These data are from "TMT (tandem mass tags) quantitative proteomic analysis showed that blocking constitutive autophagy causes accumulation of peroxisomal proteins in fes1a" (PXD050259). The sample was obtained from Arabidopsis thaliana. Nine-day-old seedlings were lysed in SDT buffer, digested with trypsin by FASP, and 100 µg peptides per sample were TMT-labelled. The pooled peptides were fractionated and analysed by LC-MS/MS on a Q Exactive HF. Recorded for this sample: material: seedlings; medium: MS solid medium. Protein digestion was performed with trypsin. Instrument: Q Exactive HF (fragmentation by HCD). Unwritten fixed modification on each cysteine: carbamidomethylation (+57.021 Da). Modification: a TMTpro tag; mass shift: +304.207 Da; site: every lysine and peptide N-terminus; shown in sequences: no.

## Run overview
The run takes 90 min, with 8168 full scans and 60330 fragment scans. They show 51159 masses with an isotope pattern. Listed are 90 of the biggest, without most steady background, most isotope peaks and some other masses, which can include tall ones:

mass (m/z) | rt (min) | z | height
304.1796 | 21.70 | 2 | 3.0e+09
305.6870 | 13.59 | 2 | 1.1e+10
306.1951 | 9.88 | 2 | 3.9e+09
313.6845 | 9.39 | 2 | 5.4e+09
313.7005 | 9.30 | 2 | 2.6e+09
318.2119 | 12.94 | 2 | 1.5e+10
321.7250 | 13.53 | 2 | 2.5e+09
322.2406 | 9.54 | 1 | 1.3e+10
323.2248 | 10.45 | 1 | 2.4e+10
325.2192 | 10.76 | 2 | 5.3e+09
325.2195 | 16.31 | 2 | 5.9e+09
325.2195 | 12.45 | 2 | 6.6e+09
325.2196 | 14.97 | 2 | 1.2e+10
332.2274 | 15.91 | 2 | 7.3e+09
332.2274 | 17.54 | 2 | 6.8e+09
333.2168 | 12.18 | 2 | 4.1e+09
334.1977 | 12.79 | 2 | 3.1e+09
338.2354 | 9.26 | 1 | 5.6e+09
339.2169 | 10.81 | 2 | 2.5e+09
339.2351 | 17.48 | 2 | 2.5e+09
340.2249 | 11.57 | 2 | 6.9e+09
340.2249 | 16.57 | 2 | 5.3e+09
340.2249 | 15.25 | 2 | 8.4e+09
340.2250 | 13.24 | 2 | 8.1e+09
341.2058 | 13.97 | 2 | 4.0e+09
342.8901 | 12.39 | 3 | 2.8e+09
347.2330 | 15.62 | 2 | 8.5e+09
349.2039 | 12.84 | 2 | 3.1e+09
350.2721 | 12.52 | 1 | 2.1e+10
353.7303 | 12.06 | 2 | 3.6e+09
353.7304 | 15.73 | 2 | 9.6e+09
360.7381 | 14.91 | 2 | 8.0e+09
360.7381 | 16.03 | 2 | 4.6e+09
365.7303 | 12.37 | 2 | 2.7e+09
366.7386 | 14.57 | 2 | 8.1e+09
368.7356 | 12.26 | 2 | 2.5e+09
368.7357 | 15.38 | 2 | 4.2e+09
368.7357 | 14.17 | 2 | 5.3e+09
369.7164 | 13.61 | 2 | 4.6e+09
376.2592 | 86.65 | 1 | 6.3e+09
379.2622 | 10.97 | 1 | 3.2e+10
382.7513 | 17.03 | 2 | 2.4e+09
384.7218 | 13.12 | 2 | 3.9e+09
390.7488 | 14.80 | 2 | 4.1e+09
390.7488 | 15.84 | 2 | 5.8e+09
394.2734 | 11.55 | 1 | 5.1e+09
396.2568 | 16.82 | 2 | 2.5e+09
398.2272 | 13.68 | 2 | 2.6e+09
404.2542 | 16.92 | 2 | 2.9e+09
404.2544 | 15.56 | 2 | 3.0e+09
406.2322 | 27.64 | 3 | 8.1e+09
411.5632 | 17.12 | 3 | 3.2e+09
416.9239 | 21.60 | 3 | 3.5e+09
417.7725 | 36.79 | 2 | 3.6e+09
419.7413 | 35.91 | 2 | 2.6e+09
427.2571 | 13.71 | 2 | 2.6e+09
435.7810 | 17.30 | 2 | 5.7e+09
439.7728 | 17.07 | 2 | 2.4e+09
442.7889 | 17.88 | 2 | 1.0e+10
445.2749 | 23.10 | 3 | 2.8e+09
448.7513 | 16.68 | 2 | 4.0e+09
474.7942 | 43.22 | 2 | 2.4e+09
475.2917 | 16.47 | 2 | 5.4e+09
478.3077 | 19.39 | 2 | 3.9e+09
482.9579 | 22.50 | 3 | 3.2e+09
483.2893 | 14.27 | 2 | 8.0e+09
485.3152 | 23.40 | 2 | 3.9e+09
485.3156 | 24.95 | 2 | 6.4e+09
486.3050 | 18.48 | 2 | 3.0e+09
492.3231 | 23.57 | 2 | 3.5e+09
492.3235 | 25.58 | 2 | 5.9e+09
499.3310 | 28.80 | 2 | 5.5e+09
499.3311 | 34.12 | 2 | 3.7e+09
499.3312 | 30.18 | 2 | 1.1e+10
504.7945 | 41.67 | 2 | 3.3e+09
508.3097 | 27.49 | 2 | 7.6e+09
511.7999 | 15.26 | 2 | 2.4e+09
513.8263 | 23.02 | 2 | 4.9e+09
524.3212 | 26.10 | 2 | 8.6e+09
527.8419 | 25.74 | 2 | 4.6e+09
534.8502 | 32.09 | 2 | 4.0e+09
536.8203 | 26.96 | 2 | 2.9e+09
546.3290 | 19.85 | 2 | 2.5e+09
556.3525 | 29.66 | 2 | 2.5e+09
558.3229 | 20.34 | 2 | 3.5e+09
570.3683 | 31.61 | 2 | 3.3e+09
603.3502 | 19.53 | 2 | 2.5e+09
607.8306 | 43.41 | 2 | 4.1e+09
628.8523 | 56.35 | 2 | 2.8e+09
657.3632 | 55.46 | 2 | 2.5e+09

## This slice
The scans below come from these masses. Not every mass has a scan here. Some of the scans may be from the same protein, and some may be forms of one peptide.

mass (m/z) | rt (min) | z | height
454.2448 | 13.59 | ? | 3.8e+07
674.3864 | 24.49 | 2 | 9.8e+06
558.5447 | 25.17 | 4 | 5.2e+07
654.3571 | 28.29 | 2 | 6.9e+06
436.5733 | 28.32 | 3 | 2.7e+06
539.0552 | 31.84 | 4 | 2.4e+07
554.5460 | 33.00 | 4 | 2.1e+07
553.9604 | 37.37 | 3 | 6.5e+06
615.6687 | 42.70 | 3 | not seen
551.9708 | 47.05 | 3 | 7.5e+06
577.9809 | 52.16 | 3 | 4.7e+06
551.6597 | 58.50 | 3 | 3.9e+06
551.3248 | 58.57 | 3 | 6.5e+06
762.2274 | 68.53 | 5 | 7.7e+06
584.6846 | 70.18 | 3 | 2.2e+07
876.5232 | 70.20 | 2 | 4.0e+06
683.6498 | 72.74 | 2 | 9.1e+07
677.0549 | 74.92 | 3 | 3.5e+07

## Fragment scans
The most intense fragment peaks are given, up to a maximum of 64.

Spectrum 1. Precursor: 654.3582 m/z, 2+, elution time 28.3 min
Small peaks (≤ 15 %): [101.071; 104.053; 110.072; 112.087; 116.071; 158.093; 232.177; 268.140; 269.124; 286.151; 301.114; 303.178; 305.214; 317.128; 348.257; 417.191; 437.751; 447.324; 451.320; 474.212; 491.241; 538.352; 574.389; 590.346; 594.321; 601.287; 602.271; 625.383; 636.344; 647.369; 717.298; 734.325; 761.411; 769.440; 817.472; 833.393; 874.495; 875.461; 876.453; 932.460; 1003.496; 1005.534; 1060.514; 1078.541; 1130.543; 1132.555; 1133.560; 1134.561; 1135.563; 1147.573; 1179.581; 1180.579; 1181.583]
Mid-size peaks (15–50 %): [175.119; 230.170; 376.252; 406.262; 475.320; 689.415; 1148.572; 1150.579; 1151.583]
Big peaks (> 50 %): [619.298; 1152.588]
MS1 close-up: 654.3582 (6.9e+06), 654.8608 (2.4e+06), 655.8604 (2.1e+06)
Possible sequences:
* AVVDQGMQR, 99%
Source protein: Small ribosomal subunit protein uS11c (rps11, P56802)
Annotated peaks:
y5	619.298
y1	175.119
b4	689.415
b1	376.252
b2	475.320
y5-NH3	602.271
tag ion	305.214
b6	874.495
y2-NH3	286.151
b3	574.389
y8	932.460
y4	491.241
y7	833.393
imm(M)	104.053
a1	348.257
y1-NH3	158.093
y6	734.325
y2	303.178
imm(Q)	101.071
imm(R-NH3)	112.087
internal-DQG	301.114
internal-QGM	317.128
b5	817.472
y4-NH3	474.212
y6-NH3	717.298
b7	1005.534
y3-NH3	417.191
a2	447.324

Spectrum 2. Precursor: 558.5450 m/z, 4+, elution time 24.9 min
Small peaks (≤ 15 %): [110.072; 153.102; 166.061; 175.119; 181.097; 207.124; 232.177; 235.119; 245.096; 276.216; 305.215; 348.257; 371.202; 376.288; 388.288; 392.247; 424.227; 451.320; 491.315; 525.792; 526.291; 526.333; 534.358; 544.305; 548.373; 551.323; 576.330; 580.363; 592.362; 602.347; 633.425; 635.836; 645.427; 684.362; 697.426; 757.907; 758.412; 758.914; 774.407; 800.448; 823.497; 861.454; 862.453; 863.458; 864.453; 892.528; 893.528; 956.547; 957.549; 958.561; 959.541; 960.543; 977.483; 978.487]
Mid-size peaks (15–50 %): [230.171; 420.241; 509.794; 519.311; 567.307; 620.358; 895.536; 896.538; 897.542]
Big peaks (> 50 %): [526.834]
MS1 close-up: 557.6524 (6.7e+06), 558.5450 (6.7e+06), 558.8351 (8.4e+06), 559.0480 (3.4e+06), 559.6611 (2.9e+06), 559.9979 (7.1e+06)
Possible sequences:
* DVTPM[Oxidation]PHN[Deamidated]GCRPPK, 99%
Source protein: Small ribosomal subunit protein uS11c (rps11, P56802)
Annotated peaks:
b3	620.358
b1	420.241
b2	519.311
y7(2+)	567.307
y6(2+)	509.794
b3-H2O	602.347
a2	491.315
y1	451.320
y9(2+)	684.362
tag ion	305.215
imm(H)	110.072
y3	645.427
y8(2+)	635.836
b5-CH4SO	800.448
b5	864.453
a1	392.247
y2	548.373
y8(3+)	424.227
a3	592.362

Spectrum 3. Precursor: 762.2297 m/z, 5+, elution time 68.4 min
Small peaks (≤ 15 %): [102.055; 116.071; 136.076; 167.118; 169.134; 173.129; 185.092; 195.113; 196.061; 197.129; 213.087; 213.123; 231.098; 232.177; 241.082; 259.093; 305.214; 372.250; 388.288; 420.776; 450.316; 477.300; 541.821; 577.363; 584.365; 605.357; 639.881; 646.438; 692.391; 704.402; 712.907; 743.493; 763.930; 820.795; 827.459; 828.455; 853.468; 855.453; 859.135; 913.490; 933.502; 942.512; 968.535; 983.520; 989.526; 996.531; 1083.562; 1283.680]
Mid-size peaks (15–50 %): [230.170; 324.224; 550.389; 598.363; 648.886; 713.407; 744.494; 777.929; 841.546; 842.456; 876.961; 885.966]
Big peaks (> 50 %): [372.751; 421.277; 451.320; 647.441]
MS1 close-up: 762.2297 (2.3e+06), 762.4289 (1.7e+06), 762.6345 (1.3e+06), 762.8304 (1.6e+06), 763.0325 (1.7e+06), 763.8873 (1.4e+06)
Possible sequences:
* TKDELTEEESLSGKDYLDPPPVK, 99%
Source protein: Probable aquaporin PIP2-6 (PIP2-6, Q9ZV07)
Annotated peaks:
y4(2+)	372.751
y3	647.441
y5(2+)	421.277
y1	451.320
y4	744.494
y3(2+)	324.224
b7(2+)	713.407
b5(2+)	598.363
b10-H2O(2+)	876.961
b8(2+)	777.929
y5	841.546
b9(2+)	842.456
y2	550.389
b10(2+)	885.966
b6(2+)	648.886
b4(2+)	541.821
b18(3+)	989.526
b3(2+)	477.300
b15(3+)	859.135
tag ion	305.214
imm(Y)	136.076
internal-SGKD	692.391
internal-PV-CO	169.134
imm(E)	102.055
internal-PP	195.113
b6-H2O(2+)	639.881
internal-GKD	605.357
internal-PP-CO	167.118
b16(3+)	913.490
internal-SGK	577.363
internal-DP	213.087
b11-H2O(2+)	933.502
internal-PV	197.129
b14(3+)	820.795
internal-DP-CO	185.092
b11(2+)	942.512
internal-EE-H2O	241.082
b7-H2O(2+)	704.402
internal-EE	259.093
internal-TE	231.098

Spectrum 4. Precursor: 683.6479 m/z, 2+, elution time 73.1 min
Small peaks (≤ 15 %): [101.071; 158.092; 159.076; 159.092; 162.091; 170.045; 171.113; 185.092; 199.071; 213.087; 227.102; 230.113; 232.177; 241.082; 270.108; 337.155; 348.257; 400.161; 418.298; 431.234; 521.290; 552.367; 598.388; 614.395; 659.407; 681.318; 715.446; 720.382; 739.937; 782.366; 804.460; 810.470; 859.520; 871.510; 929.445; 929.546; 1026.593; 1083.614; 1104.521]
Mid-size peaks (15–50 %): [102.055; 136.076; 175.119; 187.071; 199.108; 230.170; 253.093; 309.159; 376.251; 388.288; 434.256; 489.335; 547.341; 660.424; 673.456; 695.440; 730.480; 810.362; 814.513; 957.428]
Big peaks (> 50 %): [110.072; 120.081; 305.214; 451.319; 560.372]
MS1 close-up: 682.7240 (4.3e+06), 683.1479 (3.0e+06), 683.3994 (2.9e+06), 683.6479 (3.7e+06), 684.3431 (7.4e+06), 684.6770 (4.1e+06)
Possible sequences: no confident match

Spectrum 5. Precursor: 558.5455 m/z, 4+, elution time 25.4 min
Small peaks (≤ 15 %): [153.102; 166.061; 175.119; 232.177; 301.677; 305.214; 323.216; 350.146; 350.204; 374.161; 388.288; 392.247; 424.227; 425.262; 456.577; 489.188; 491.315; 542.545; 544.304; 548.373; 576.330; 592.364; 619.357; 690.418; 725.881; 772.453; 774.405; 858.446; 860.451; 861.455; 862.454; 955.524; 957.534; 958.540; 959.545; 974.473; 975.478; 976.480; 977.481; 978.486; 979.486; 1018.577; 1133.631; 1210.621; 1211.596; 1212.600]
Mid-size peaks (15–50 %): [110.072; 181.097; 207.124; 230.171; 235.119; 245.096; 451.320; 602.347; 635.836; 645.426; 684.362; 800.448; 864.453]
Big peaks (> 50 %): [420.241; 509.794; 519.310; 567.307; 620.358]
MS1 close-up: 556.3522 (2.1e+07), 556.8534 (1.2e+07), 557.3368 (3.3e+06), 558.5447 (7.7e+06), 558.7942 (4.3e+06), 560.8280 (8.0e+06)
The same precursor as scan 2. The peaks in common include scan 2's y1, y2, y3, y6(2+), y7(2+), y8(2+), y8(3+) and y9(2+).
Possible sequences:
* DVTPM[Oxidation]PHN[Deamidated]GCRPPK, 99%
Source protein: Small ribosomal subunit protein uS11c (rps11, P56802)
Annotated peaks:
b3	620.358
y7(2+)	567.307
b2	519.310
b1	420.241
y6(2+)	509.794
y9(2+)	684.362
b3-H2O	602.347
imm(H)	110.072
internal-PH	235.119
internal-PH-CO	207.124
y3	645.426
y8(2+)	635.836
b5-CH4SO	800.448
y1	451.320
internal-PM[Oxidation]	245.096
b5	864.453
y8(3+)	424.227
y2	548.373
tag ion	305.214
a2	491.315
y9(3+)	456.577
a3	592.364
internal-N[Deamidated]GCR	489.188
internal-GCR	374.161
y3(2+)	323.216
parent-CH4SO(4+)	542.545
internal-PHN[Deamidated]	350.146
y6	1018.577
a1	392.247

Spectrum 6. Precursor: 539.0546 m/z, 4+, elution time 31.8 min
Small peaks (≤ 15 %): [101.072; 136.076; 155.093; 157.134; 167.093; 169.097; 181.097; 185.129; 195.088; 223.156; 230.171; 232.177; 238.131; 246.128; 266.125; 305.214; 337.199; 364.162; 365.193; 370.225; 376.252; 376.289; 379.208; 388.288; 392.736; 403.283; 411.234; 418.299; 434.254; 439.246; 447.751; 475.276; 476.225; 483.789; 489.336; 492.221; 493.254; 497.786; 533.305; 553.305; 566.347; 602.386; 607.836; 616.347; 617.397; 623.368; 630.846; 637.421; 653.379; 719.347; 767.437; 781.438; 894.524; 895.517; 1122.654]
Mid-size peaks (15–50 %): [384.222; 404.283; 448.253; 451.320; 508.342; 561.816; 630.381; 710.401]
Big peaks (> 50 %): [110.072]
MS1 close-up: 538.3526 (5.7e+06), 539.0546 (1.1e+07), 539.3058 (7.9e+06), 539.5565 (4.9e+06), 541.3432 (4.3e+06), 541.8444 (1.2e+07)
Possible sequences:
* VPEHQVAGHIASDGK, 99%
Source protein: Inositol polyphosphate multikinase beta (IPK2b, Q9FLT2)
Annotated peaks:
imm(H)	110.072
b5(2+)	448.253
b1	404.283
b3	630.381
y2	508.342
b4(2+)	384.222
b8(2+)	561.816
y1	451.320
y4	710.401
b6(2+)	497.786
y5	781.438
tag ion	305.214
b7(2+)	533.305
internal-HQ	266.125
y3	623.368
b4	767.437
internal-GH-CO	167.093
a1	376.289
imm(Q)	101.072
a3	602.386
internal-HQV	365.193
internal-HQ-CO	238.131
b8-NH3(2+)	553.305
b5-H2O(2+)	439.246
internal-PEHQ	492.221
internal-GH	195.088
internal-AGHI	379.208
y6	894.524
internal-PEH	364.162
internal-IA	185.129
internal-IA-CO	157.134

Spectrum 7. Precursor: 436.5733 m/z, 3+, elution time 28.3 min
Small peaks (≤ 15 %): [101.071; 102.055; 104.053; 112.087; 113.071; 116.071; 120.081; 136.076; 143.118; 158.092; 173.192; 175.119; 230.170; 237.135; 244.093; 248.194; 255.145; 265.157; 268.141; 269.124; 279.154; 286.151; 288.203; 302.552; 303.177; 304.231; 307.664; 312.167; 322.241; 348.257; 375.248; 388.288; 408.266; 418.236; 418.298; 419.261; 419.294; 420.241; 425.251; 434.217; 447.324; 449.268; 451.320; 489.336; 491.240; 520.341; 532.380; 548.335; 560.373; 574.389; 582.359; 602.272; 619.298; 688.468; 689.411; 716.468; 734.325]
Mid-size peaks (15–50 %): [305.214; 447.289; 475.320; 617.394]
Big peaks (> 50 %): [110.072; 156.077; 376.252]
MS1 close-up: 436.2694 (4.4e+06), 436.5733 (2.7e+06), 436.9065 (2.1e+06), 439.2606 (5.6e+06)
Same neutral mass as scan 1, at another charge and at about the same time. Shared peaks include scan 1's b2, b3, b4, y1, y2, y4, y5 and y6.
Possible sequences:
* AVVDQGMQR, 99%
Source protein: Small ribosomal subunit protein uS11c (rps11, P56802)
Annotated peaks:
b1	376.252
b2	475.320
tag ion	305.214
y1	175.119
y4	491.240
a1	348.257
y5-NH3	602.272
imm(Q)	101.071
y5	619.298
a2	447.324
y2-NH3	286.151
b3	574.389
y6	734.325
y2	303.177
y1-NH3	158.092
imm(R-NH3)	112.087
imm(M)	104.053
y3	434.217
b4	689.411

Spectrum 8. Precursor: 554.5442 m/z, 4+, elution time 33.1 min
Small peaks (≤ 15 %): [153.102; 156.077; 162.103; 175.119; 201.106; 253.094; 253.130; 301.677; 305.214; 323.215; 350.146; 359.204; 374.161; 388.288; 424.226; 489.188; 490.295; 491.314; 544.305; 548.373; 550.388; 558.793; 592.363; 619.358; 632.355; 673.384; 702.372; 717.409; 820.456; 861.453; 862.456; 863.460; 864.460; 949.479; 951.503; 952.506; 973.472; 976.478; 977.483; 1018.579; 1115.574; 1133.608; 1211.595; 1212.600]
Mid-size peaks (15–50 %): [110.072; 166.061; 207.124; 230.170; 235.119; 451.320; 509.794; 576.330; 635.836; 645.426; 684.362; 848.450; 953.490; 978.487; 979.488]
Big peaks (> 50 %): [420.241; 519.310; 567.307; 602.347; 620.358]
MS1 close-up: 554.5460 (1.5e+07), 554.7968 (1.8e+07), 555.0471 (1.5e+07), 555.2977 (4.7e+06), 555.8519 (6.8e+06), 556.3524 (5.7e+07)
Compared with scan 2, this peptide measures about 16.00 Da lighter. Recurring here: scan 2's y1, y2, y3, y6(2+), y7(2+), y8(2+), y8(3+) and y9(2+). Shifted by that mass: that scan's b5 to 848.450.
Possible sequences:
* DVTPMPHN[Deamidated]GCRPPK, 99%
Source protein: Small ribosomal subunit protein uS11c (rps11, P56802)
Annotated peaks:
b3	620.358
b1	420.241
b2	519.310
b3-H2O	602.347
y7(2+)	567.307
y6(2+)	509.794
internal-PH	235.119
imm(H)	110.072
y1	451.320
y9(2+)	684.362
b5	848.450
y3	645.426
y8(2+)	635.836
internal-PH-CO	207.124
y8(3+)	424.226
a5	820.456
tag ion	305.214
y2	548.373
a2	491.314
internal-GCR	374.161
internal-N[Deamidated]GCR	489.188
internal-HN[Deamidated]	253.094
internal-PHN[Deamidated]	350.146
a3	592.363
y7	1133.608
y7-NH3(2+)	558.793
b4	717.409
y3(2+)	323.215
y6	1018.579

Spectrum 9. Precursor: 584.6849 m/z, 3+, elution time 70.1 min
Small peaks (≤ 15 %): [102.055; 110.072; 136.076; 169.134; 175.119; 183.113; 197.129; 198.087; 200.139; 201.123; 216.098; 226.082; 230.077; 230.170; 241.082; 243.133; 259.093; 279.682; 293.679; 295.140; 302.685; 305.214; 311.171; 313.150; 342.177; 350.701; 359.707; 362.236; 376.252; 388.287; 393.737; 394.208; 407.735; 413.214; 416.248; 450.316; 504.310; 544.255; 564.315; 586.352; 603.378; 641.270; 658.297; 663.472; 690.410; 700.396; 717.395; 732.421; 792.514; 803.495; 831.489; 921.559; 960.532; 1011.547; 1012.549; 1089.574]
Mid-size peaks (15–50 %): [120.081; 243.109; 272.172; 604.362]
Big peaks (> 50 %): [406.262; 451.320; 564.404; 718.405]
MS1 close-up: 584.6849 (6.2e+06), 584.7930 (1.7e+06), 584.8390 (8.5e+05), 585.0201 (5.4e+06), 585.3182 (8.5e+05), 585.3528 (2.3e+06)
Possible sequences:
* TPTNIEEVLK, 99%
Source protein: GTPase ERA-like, chloroplastic (At5g66470, Q8VZ74)
Annotated peaks:
b4	718.405
y1	451.320
b1	406.262
y2	564.404
b3	604.362
imm(E)	102.055
b5	831.489
tag ion	305.214
y3	663.472
internal-EE	259.093
b3-H2O	586.352
internal-TN-H2O	198.087
b7	1089.574
internal-EE-H2O	241.082
y4	792.514
internal-IE	243.133
b6	960.532
internal-PTN-H2O	295.140
a4	690.410
b4-H2O	700.396
y5	921.559
internal-TN	216.098
a5	803.495
internal-PTN	313.150

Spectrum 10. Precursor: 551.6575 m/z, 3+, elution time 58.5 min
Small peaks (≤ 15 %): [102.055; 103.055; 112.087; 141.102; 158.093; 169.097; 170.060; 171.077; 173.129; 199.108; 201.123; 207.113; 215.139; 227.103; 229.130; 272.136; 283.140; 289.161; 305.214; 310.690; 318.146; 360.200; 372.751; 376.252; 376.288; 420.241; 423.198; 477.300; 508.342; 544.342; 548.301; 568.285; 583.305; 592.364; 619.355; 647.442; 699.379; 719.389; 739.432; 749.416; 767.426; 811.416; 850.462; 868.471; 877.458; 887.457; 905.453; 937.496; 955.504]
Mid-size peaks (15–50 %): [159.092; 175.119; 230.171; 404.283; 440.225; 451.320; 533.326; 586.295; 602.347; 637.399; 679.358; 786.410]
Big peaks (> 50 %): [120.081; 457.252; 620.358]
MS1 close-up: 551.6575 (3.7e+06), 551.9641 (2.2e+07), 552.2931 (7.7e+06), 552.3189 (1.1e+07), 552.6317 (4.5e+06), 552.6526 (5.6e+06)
Possible sequences:
* DYLDPPPVK picked at isotope +1, 85%
* another sequence or form, 15%
Source protein: Probable aquaporin PIP2-6 (PIP2-6, Q9ZV07)
Annotated peaks:
y1	451.320
tag ion	305.214
b4	811.416
y3	647.442
b2	583.305
y4(2+)	372.751
b1	420.241

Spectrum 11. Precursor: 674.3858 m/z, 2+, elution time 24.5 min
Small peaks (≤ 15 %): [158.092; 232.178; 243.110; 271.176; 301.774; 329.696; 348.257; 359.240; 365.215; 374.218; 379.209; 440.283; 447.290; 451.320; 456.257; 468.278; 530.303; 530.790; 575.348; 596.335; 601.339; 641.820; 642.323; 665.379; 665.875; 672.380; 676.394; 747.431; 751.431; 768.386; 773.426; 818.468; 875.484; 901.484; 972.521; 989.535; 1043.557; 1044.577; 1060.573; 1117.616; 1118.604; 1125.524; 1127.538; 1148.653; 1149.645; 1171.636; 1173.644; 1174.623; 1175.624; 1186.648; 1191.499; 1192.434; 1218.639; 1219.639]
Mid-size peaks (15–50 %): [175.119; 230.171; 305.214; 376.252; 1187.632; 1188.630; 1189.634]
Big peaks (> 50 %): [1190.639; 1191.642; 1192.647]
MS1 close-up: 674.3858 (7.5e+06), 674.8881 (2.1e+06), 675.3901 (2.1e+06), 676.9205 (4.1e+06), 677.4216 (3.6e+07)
Possible sequences:
* AAQTAAGNAIR, 99%
Source protein: Small ribosomal subunit protein uS11c (rps11, P56802)
Annotated peaks:
y1	175.119
b1	376.252
tag ion	305.214
y10	972.521
b10	1173.644
b3	575.348
b9-NH3	1043.557
b5	747.431
y8	773.426
b4	676.394
y9	901.484
y2-NH3	271.176
a1	348.257
y1-NH3	158.092
b2	447.290
y4-NH3	456.257
b8	989.535
y7	672.380
b9	1060.573
b6	818.468
parent-NH3(2+)	665.875
y6	601.339
internal-AGN	243.110
b7	875.484
y5	530.303
y3	359.240
parent-H2O(2+)	665.379

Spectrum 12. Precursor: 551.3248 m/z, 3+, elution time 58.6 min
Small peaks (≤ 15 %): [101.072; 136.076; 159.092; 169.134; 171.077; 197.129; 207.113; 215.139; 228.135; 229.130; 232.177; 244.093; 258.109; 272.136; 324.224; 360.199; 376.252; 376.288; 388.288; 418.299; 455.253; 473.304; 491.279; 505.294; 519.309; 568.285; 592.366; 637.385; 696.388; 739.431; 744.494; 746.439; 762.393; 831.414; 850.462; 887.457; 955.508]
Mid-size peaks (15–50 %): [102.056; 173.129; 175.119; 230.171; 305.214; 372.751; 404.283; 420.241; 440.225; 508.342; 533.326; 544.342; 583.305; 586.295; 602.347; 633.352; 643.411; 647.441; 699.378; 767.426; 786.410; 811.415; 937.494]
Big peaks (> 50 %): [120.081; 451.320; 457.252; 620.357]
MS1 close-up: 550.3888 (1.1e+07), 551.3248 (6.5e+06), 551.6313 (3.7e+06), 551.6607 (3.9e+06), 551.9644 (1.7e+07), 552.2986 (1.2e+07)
Relative to scan 3, this peptide measures about 2155.16 Da lighter. The peaks in common include that scan's y1, y3, y3(2+), y4 and y4(2+).
Possible sequences:
* DYLDPPPVK, 99%
Source protein: Probable aquaporin PIP2-6 (PIP2-6, Q9ZV07)
Annotated peaks:
y1	451.320
b4	811.415
y3	647.441
tag ion	305.214
y4(2+)	372.751
b1	420.241
b2	583.305
y3(2+)	324.224
imm(Y)	136.076
b3	696.388
y4	744.494
Another precursor seems to contribute: VESFTSIEPANR/3 at m/z 551.96, with y1 175.119, y3 360.199, y4 457.252, b2 533.326, y5 586.295, b3 620.357, y6 699.378, b4 767.426, y7 786.410, y8 887.457, b6 955.508

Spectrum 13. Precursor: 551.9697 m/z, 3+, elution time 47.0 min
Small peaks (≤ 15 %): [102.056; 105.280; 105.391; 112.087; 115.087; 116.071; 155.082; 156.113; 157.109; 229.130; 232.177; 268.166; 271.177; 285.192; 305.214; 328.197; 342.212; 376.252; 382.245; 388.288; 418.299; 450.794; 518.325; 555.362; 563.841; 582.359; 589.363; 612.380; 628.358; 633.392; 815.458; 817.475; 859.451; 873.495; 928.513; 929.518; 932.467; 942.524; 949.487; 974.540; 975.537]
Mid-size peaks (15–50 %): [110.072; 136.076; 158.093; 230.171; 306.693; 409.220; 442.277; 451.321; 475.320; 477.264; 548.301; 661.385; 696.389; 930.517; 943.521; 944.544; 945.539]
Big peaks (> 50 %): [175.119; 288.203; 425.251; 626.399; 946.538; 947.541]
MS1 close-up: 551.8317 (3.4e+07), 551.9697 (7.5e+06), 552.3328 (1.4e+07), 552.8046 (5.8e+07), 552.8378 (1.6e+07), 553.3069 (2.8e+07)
Possible sequences:
* AVHAMEEMK, 90%
Source protein: Ribosome biogenesis protein BRX1 homolog 2 (BRIX1-2, Q9C928)
Annotated peaks:
imm(H)	110.072
b2	475.320
b3(2+)	306.693
y1	451.321
b1	376.252
tag ion	305.214
b4(2+)	342.212
imm(E)	102.056
b3	612.380
y2	582.359
Another precursor seems to contribute: GDALPGLR/2 at m/z 551.83, with y1 175.119, y2 288.203, y4 442.277, b2 477.264, b3 548.301, y5 555.362, y6 626.399, b4 661.385, b6 815.458

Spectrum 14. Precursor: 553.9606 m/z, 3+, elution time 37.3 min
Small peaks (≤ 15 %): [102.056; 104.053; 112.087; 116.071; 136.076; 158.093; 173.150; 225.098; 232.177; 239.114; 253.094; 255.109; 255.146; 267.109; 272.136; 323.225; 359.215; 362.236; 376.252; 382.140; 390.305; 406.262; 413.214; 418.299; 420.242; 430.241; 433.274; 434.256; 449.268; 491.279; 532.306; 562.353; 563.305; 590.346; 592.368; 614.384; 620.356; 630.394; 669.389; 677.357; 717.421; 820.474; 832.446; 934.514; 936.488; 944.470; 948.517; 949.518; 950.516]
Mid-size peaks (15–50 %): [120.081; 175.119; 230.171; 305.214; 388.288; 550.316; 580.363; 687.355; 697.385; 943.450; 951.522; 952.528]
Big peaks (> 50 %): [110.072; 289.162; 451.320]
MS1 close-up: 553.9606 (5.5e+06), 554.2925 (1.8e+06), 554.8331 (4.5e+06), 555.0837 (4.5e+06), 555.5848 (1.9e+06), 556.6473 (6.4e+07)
Possible sequences:
* GSTFMDHEK, 99%
Source protein: Haloacid dehalogenase-like hydrolase (HAD) superfamily protein (At3g10970, F4J511)
Annotated peaks:
imm(H)	110.072
y1	451.320
imm(F)	120.081
tag ion	305.214
y2	580.363
b3	550.316
b6	943.450
b4	697.385
imm(M)	104.053
b2	449.268
y3(2+)	359.215
a4	669.389
b3-H2O	532.306
y3	717.421
b1	362.236
y2-H2O	562.353
imm(E)	102.056
y4	832.446

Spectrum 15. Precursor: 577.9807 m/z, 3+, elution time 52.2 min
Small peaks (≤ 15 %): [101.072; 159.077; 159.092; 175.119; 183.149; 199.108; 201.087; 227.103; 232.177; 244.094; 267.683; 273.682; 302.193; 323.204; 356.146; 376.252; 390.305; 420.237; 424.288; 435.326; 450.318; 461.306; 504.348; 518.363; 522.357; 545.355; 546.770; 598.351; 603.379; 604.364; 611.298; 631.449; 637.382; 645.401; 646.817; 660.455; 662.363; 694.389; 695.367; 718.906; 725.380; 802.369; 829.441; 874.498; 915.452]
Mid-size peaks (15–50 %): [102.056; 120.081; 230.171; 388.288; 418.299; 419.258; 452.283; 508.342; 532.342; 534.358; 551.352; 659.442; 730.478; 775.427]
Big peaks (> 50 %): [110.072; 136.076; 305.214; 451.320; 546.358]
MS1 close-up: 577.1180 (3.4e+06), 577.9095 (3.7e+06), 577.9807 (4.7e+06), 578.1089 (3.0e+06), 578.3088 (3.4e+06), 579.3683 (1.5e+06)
Possible sequences:
* LQLAEDCM[Oxidation]K, 99%
Source protein: Coatomer subunit beta'-3 (At3g15980, Q8L828)
Annotated peaks:
y1	451.320
b2	546.358
tag ion	305.214
b1	418.299
b3	659.442
y2-CH4SO	534.358
imm(E)	102.056
b4	730.478
imm(Q)	101.072
a1	390.305
y2	598.351
a3	631.449
y3-CH4SO	694.389
a2	518.363

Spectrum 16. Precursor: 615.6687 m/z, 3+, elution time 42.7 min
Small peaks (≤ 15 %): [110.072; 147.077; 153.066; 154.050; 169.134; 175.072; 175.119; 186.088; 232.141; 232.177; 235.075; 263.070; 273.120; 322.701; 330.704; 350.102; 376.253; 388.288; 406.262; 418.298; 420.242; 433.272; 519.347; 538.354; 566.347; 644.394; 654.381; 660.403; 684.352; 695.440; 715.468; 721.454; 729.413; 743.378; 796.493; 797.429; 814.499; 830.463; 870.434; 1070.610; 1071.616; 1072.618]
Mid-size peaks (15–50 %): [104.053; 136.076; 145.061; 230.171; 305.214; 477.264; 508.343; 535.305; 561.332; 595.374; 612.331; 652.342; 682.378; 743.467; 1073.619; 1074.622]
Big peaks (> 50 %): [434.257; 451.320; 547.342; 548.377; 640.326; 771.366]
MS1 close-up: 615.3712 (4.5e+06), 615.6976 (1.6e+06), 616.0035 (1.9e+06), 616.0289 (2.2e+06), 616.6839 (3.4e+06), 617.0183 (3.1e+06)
Possible sequences:
* EIPVASM[Oxidation]DSSGK, 99%
Source protein: Coatomer subunit beta'-3 (At3g15980, Q8L828)
Annotated peaks:
b2	547.342
b1	434.257
y1	451.320
tag ion	305.214
y2	508.343
b4	743.467
y3	595.374
imm(M)	104.053
y5	797.429
b5	814.499
a1	406.262
a2	519.347
internal-SM[Oxidation]D	350.102
a4	715.468
b3	644.394
b5-H2O	796.493

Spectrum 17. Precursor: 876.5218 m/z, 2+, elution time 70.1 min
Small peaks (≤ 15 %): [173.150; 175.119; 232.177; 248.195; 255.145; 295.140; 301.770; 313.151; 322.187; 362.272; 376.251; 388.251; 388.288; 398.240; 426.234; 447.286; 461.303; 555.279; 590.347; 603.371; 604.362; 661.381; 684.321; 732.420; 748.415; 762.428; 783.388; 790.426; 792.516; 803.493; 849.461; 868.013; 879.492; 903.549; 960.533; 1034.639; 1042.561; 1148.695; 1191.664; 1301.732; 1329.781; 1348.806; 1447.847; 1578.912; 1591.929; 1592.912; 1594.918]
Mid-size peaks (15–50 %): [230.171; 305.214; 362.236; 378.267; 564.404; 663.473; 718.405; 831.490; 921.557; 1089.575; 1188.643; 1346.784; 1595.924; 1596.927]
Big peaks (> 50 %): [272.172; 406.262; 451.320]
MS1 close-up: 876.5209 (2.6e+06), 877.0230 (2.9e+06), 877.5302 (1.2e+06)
Same neutral mass as scan 9, at another charge and at about the same time. Recurring here: that scan's b5, b6, b7, y1, y2, y3, y4 and y5.
Possible sequences:
* TPTNIEEVLK, 99%
Source protein: GTPase ERA-like, chloroplastic (At5g66470, Q8VZ74)
Annotated peaks:
b1	406.262
y1	451.320
y2	564.404
tag ion	305.214
b4	718.405
b7	1089.575
y9	1346.784
a1	378.267
y3	663.473
y5	921.557
b5	831.490
b8	1188.643
y4	792.516
internal-PTN	313.151
b6	960.533
internal-PTNIEE	684.321
b3	604.362
internal-PTNI	426.234
b9	1301.732
internal-PTNIE	555.279
internal-PTN-H2O	295.140
a5	803.493
y6	1034.639
parent-NH3(2+)	868.013
y5-H2O	903.549
y7	1148.695

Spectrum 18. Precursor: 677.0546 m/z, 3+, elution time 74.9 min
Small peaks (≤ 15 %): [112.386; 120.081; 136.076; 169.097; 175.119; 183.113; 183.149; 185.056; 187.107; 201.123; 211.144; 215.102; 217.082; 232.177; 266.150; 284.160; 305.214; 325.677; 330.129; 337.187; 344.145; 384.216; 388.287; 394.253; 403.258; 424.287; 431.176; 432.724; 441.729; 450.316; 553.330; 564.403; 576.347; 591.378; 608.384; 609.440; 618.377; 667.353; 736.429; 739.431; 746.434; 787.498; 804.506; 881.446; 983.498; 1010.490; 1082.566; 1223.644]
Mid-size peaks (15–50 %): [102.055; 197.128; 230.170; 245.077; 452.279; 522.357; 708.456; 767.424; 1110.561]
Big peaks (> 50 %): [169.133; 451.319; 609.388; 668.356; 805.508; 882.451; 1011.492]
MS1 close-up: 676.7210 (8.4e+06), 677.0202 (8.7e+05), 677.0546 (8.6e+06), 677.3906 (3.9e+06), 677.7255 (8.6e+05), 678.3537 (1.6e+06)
Possible sequences:
* FTDVDEVIPVSAK picked at isotope +1, 99%
Source protein: GTPase ERA-like, chloroplastic (At5g66470, Q8VZ74)
Annotated peaks:
y3	609.388
b6	1011.492
b3	668.356
internal-PV-CO	169.133
y5	805.508
b5	882.451
y1	451.319
b4	767.424
y2	522.357
internal-DE	245.077
internal-PV	197.128
imm(E)	102.055
b1	452.279
b7	1110.561
y4	708.456
tag ion	305.214
a6	983.498
b2	553.330
internal-PVS	284.160
internal-DV	215.102
y5(2+)	403.258
imm(F)	120.081
a7	1082.566
a1	424.287
internal-VS	187.107
internal-TD	217.082
internal-PVS-H2O	266.150
y3-H2O	591.378
internal-IP	211.144
a4	739.431
internal-DVD	330.129
internal-VDE	344.145
y5-H2O	787.498
b8	1223.644
y5-H2O(2+)	394.253
internal-VS-H2O	169.097
internal-TDVD	431.176
internal-IP-CO	183.149

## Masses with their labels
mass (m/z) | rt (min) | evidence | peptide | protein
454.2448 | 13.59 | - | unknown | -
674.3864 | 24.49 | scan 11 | AAQTAAGNAIR | rps11
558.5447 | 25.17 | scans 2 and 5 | DVTPM[Oxidation]PHN[Deamidated]GCRPPK | rps11
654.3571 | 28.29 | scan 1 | AVVDQGMQR | rps11
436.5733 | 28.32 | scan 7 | AVVDQGMQR | rps11
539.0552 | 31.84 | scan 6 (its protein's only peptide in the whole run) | VPEHQVAGHIASDGK | IPK2b (rests on one peptide)
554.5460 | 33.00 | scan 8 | DVTPMPHN[Deamidated]GCRPPK | rps11
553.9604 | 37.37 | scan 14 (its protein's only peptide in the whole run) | GSTFMDHEK | Haloacid dehalogenase-like hydrolase (HAD) superfamily protein (F4J511) (rests on one peptide)
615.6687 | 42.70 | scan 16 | EIPVASM[Oxidation]DSSGK | At3g15980
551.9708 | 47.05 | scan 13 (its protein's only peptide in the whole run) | AVHAMEEMK | BRIX1-2 (rests on one peptide)
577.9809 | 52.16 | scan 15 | LQLAEDCM[Oxidation]K | At3g15980
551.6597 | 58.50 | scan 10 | DYLDPPPVK picked at isotope +1 | PIP2-6
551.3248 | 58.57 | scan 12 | DYLDPPPVK | PIP2-6
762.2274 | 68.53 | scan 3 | TKDELTEEESLSGKDYLDPPPVK | PIP2-6
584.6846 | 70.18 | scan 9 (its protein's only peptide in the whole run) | TPTNIEEVLK | At5g66470 (rests on one peptide)
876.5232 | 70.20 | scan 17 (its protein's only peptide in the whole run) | TPTNIEEVLK | At5g66470 (rests on one peptide)
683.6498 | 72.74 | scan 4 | unknown | -
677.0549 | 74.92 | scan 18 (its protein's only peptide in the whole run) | FTDVDEVIPVSAK picked at isotope +1 | At5g66470 (rests on one peptide)

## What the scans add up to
- Scans 1, 2, 5, 7, 8 and 11: 3 peptides of Small ribosomal subunit protein uS11c (rps11, P56802). These scans cover residues 71-90 and 121-134 of its 138 residues.
- Scans 3, 10 and 12: 2 peptides of Probable aquaporin PIP2-6 (PIP2-6, Q9ZV07). These scans cover residues 2-24 of its 289 residues.
- Scans 9, 17 and 18: 2 peptides of GTPase ERA-like, chloroplastic (At5g66470, Q8VZ74). These scans cover residues 222-231 and 268-280 of its 427 residues.
- Scans 15 and 16: 2 peptides of Coatomer subunit beta'-3 (At3g15980, Q8L828). These scans cover residues 302-313 and 684-692 of its 909 residues.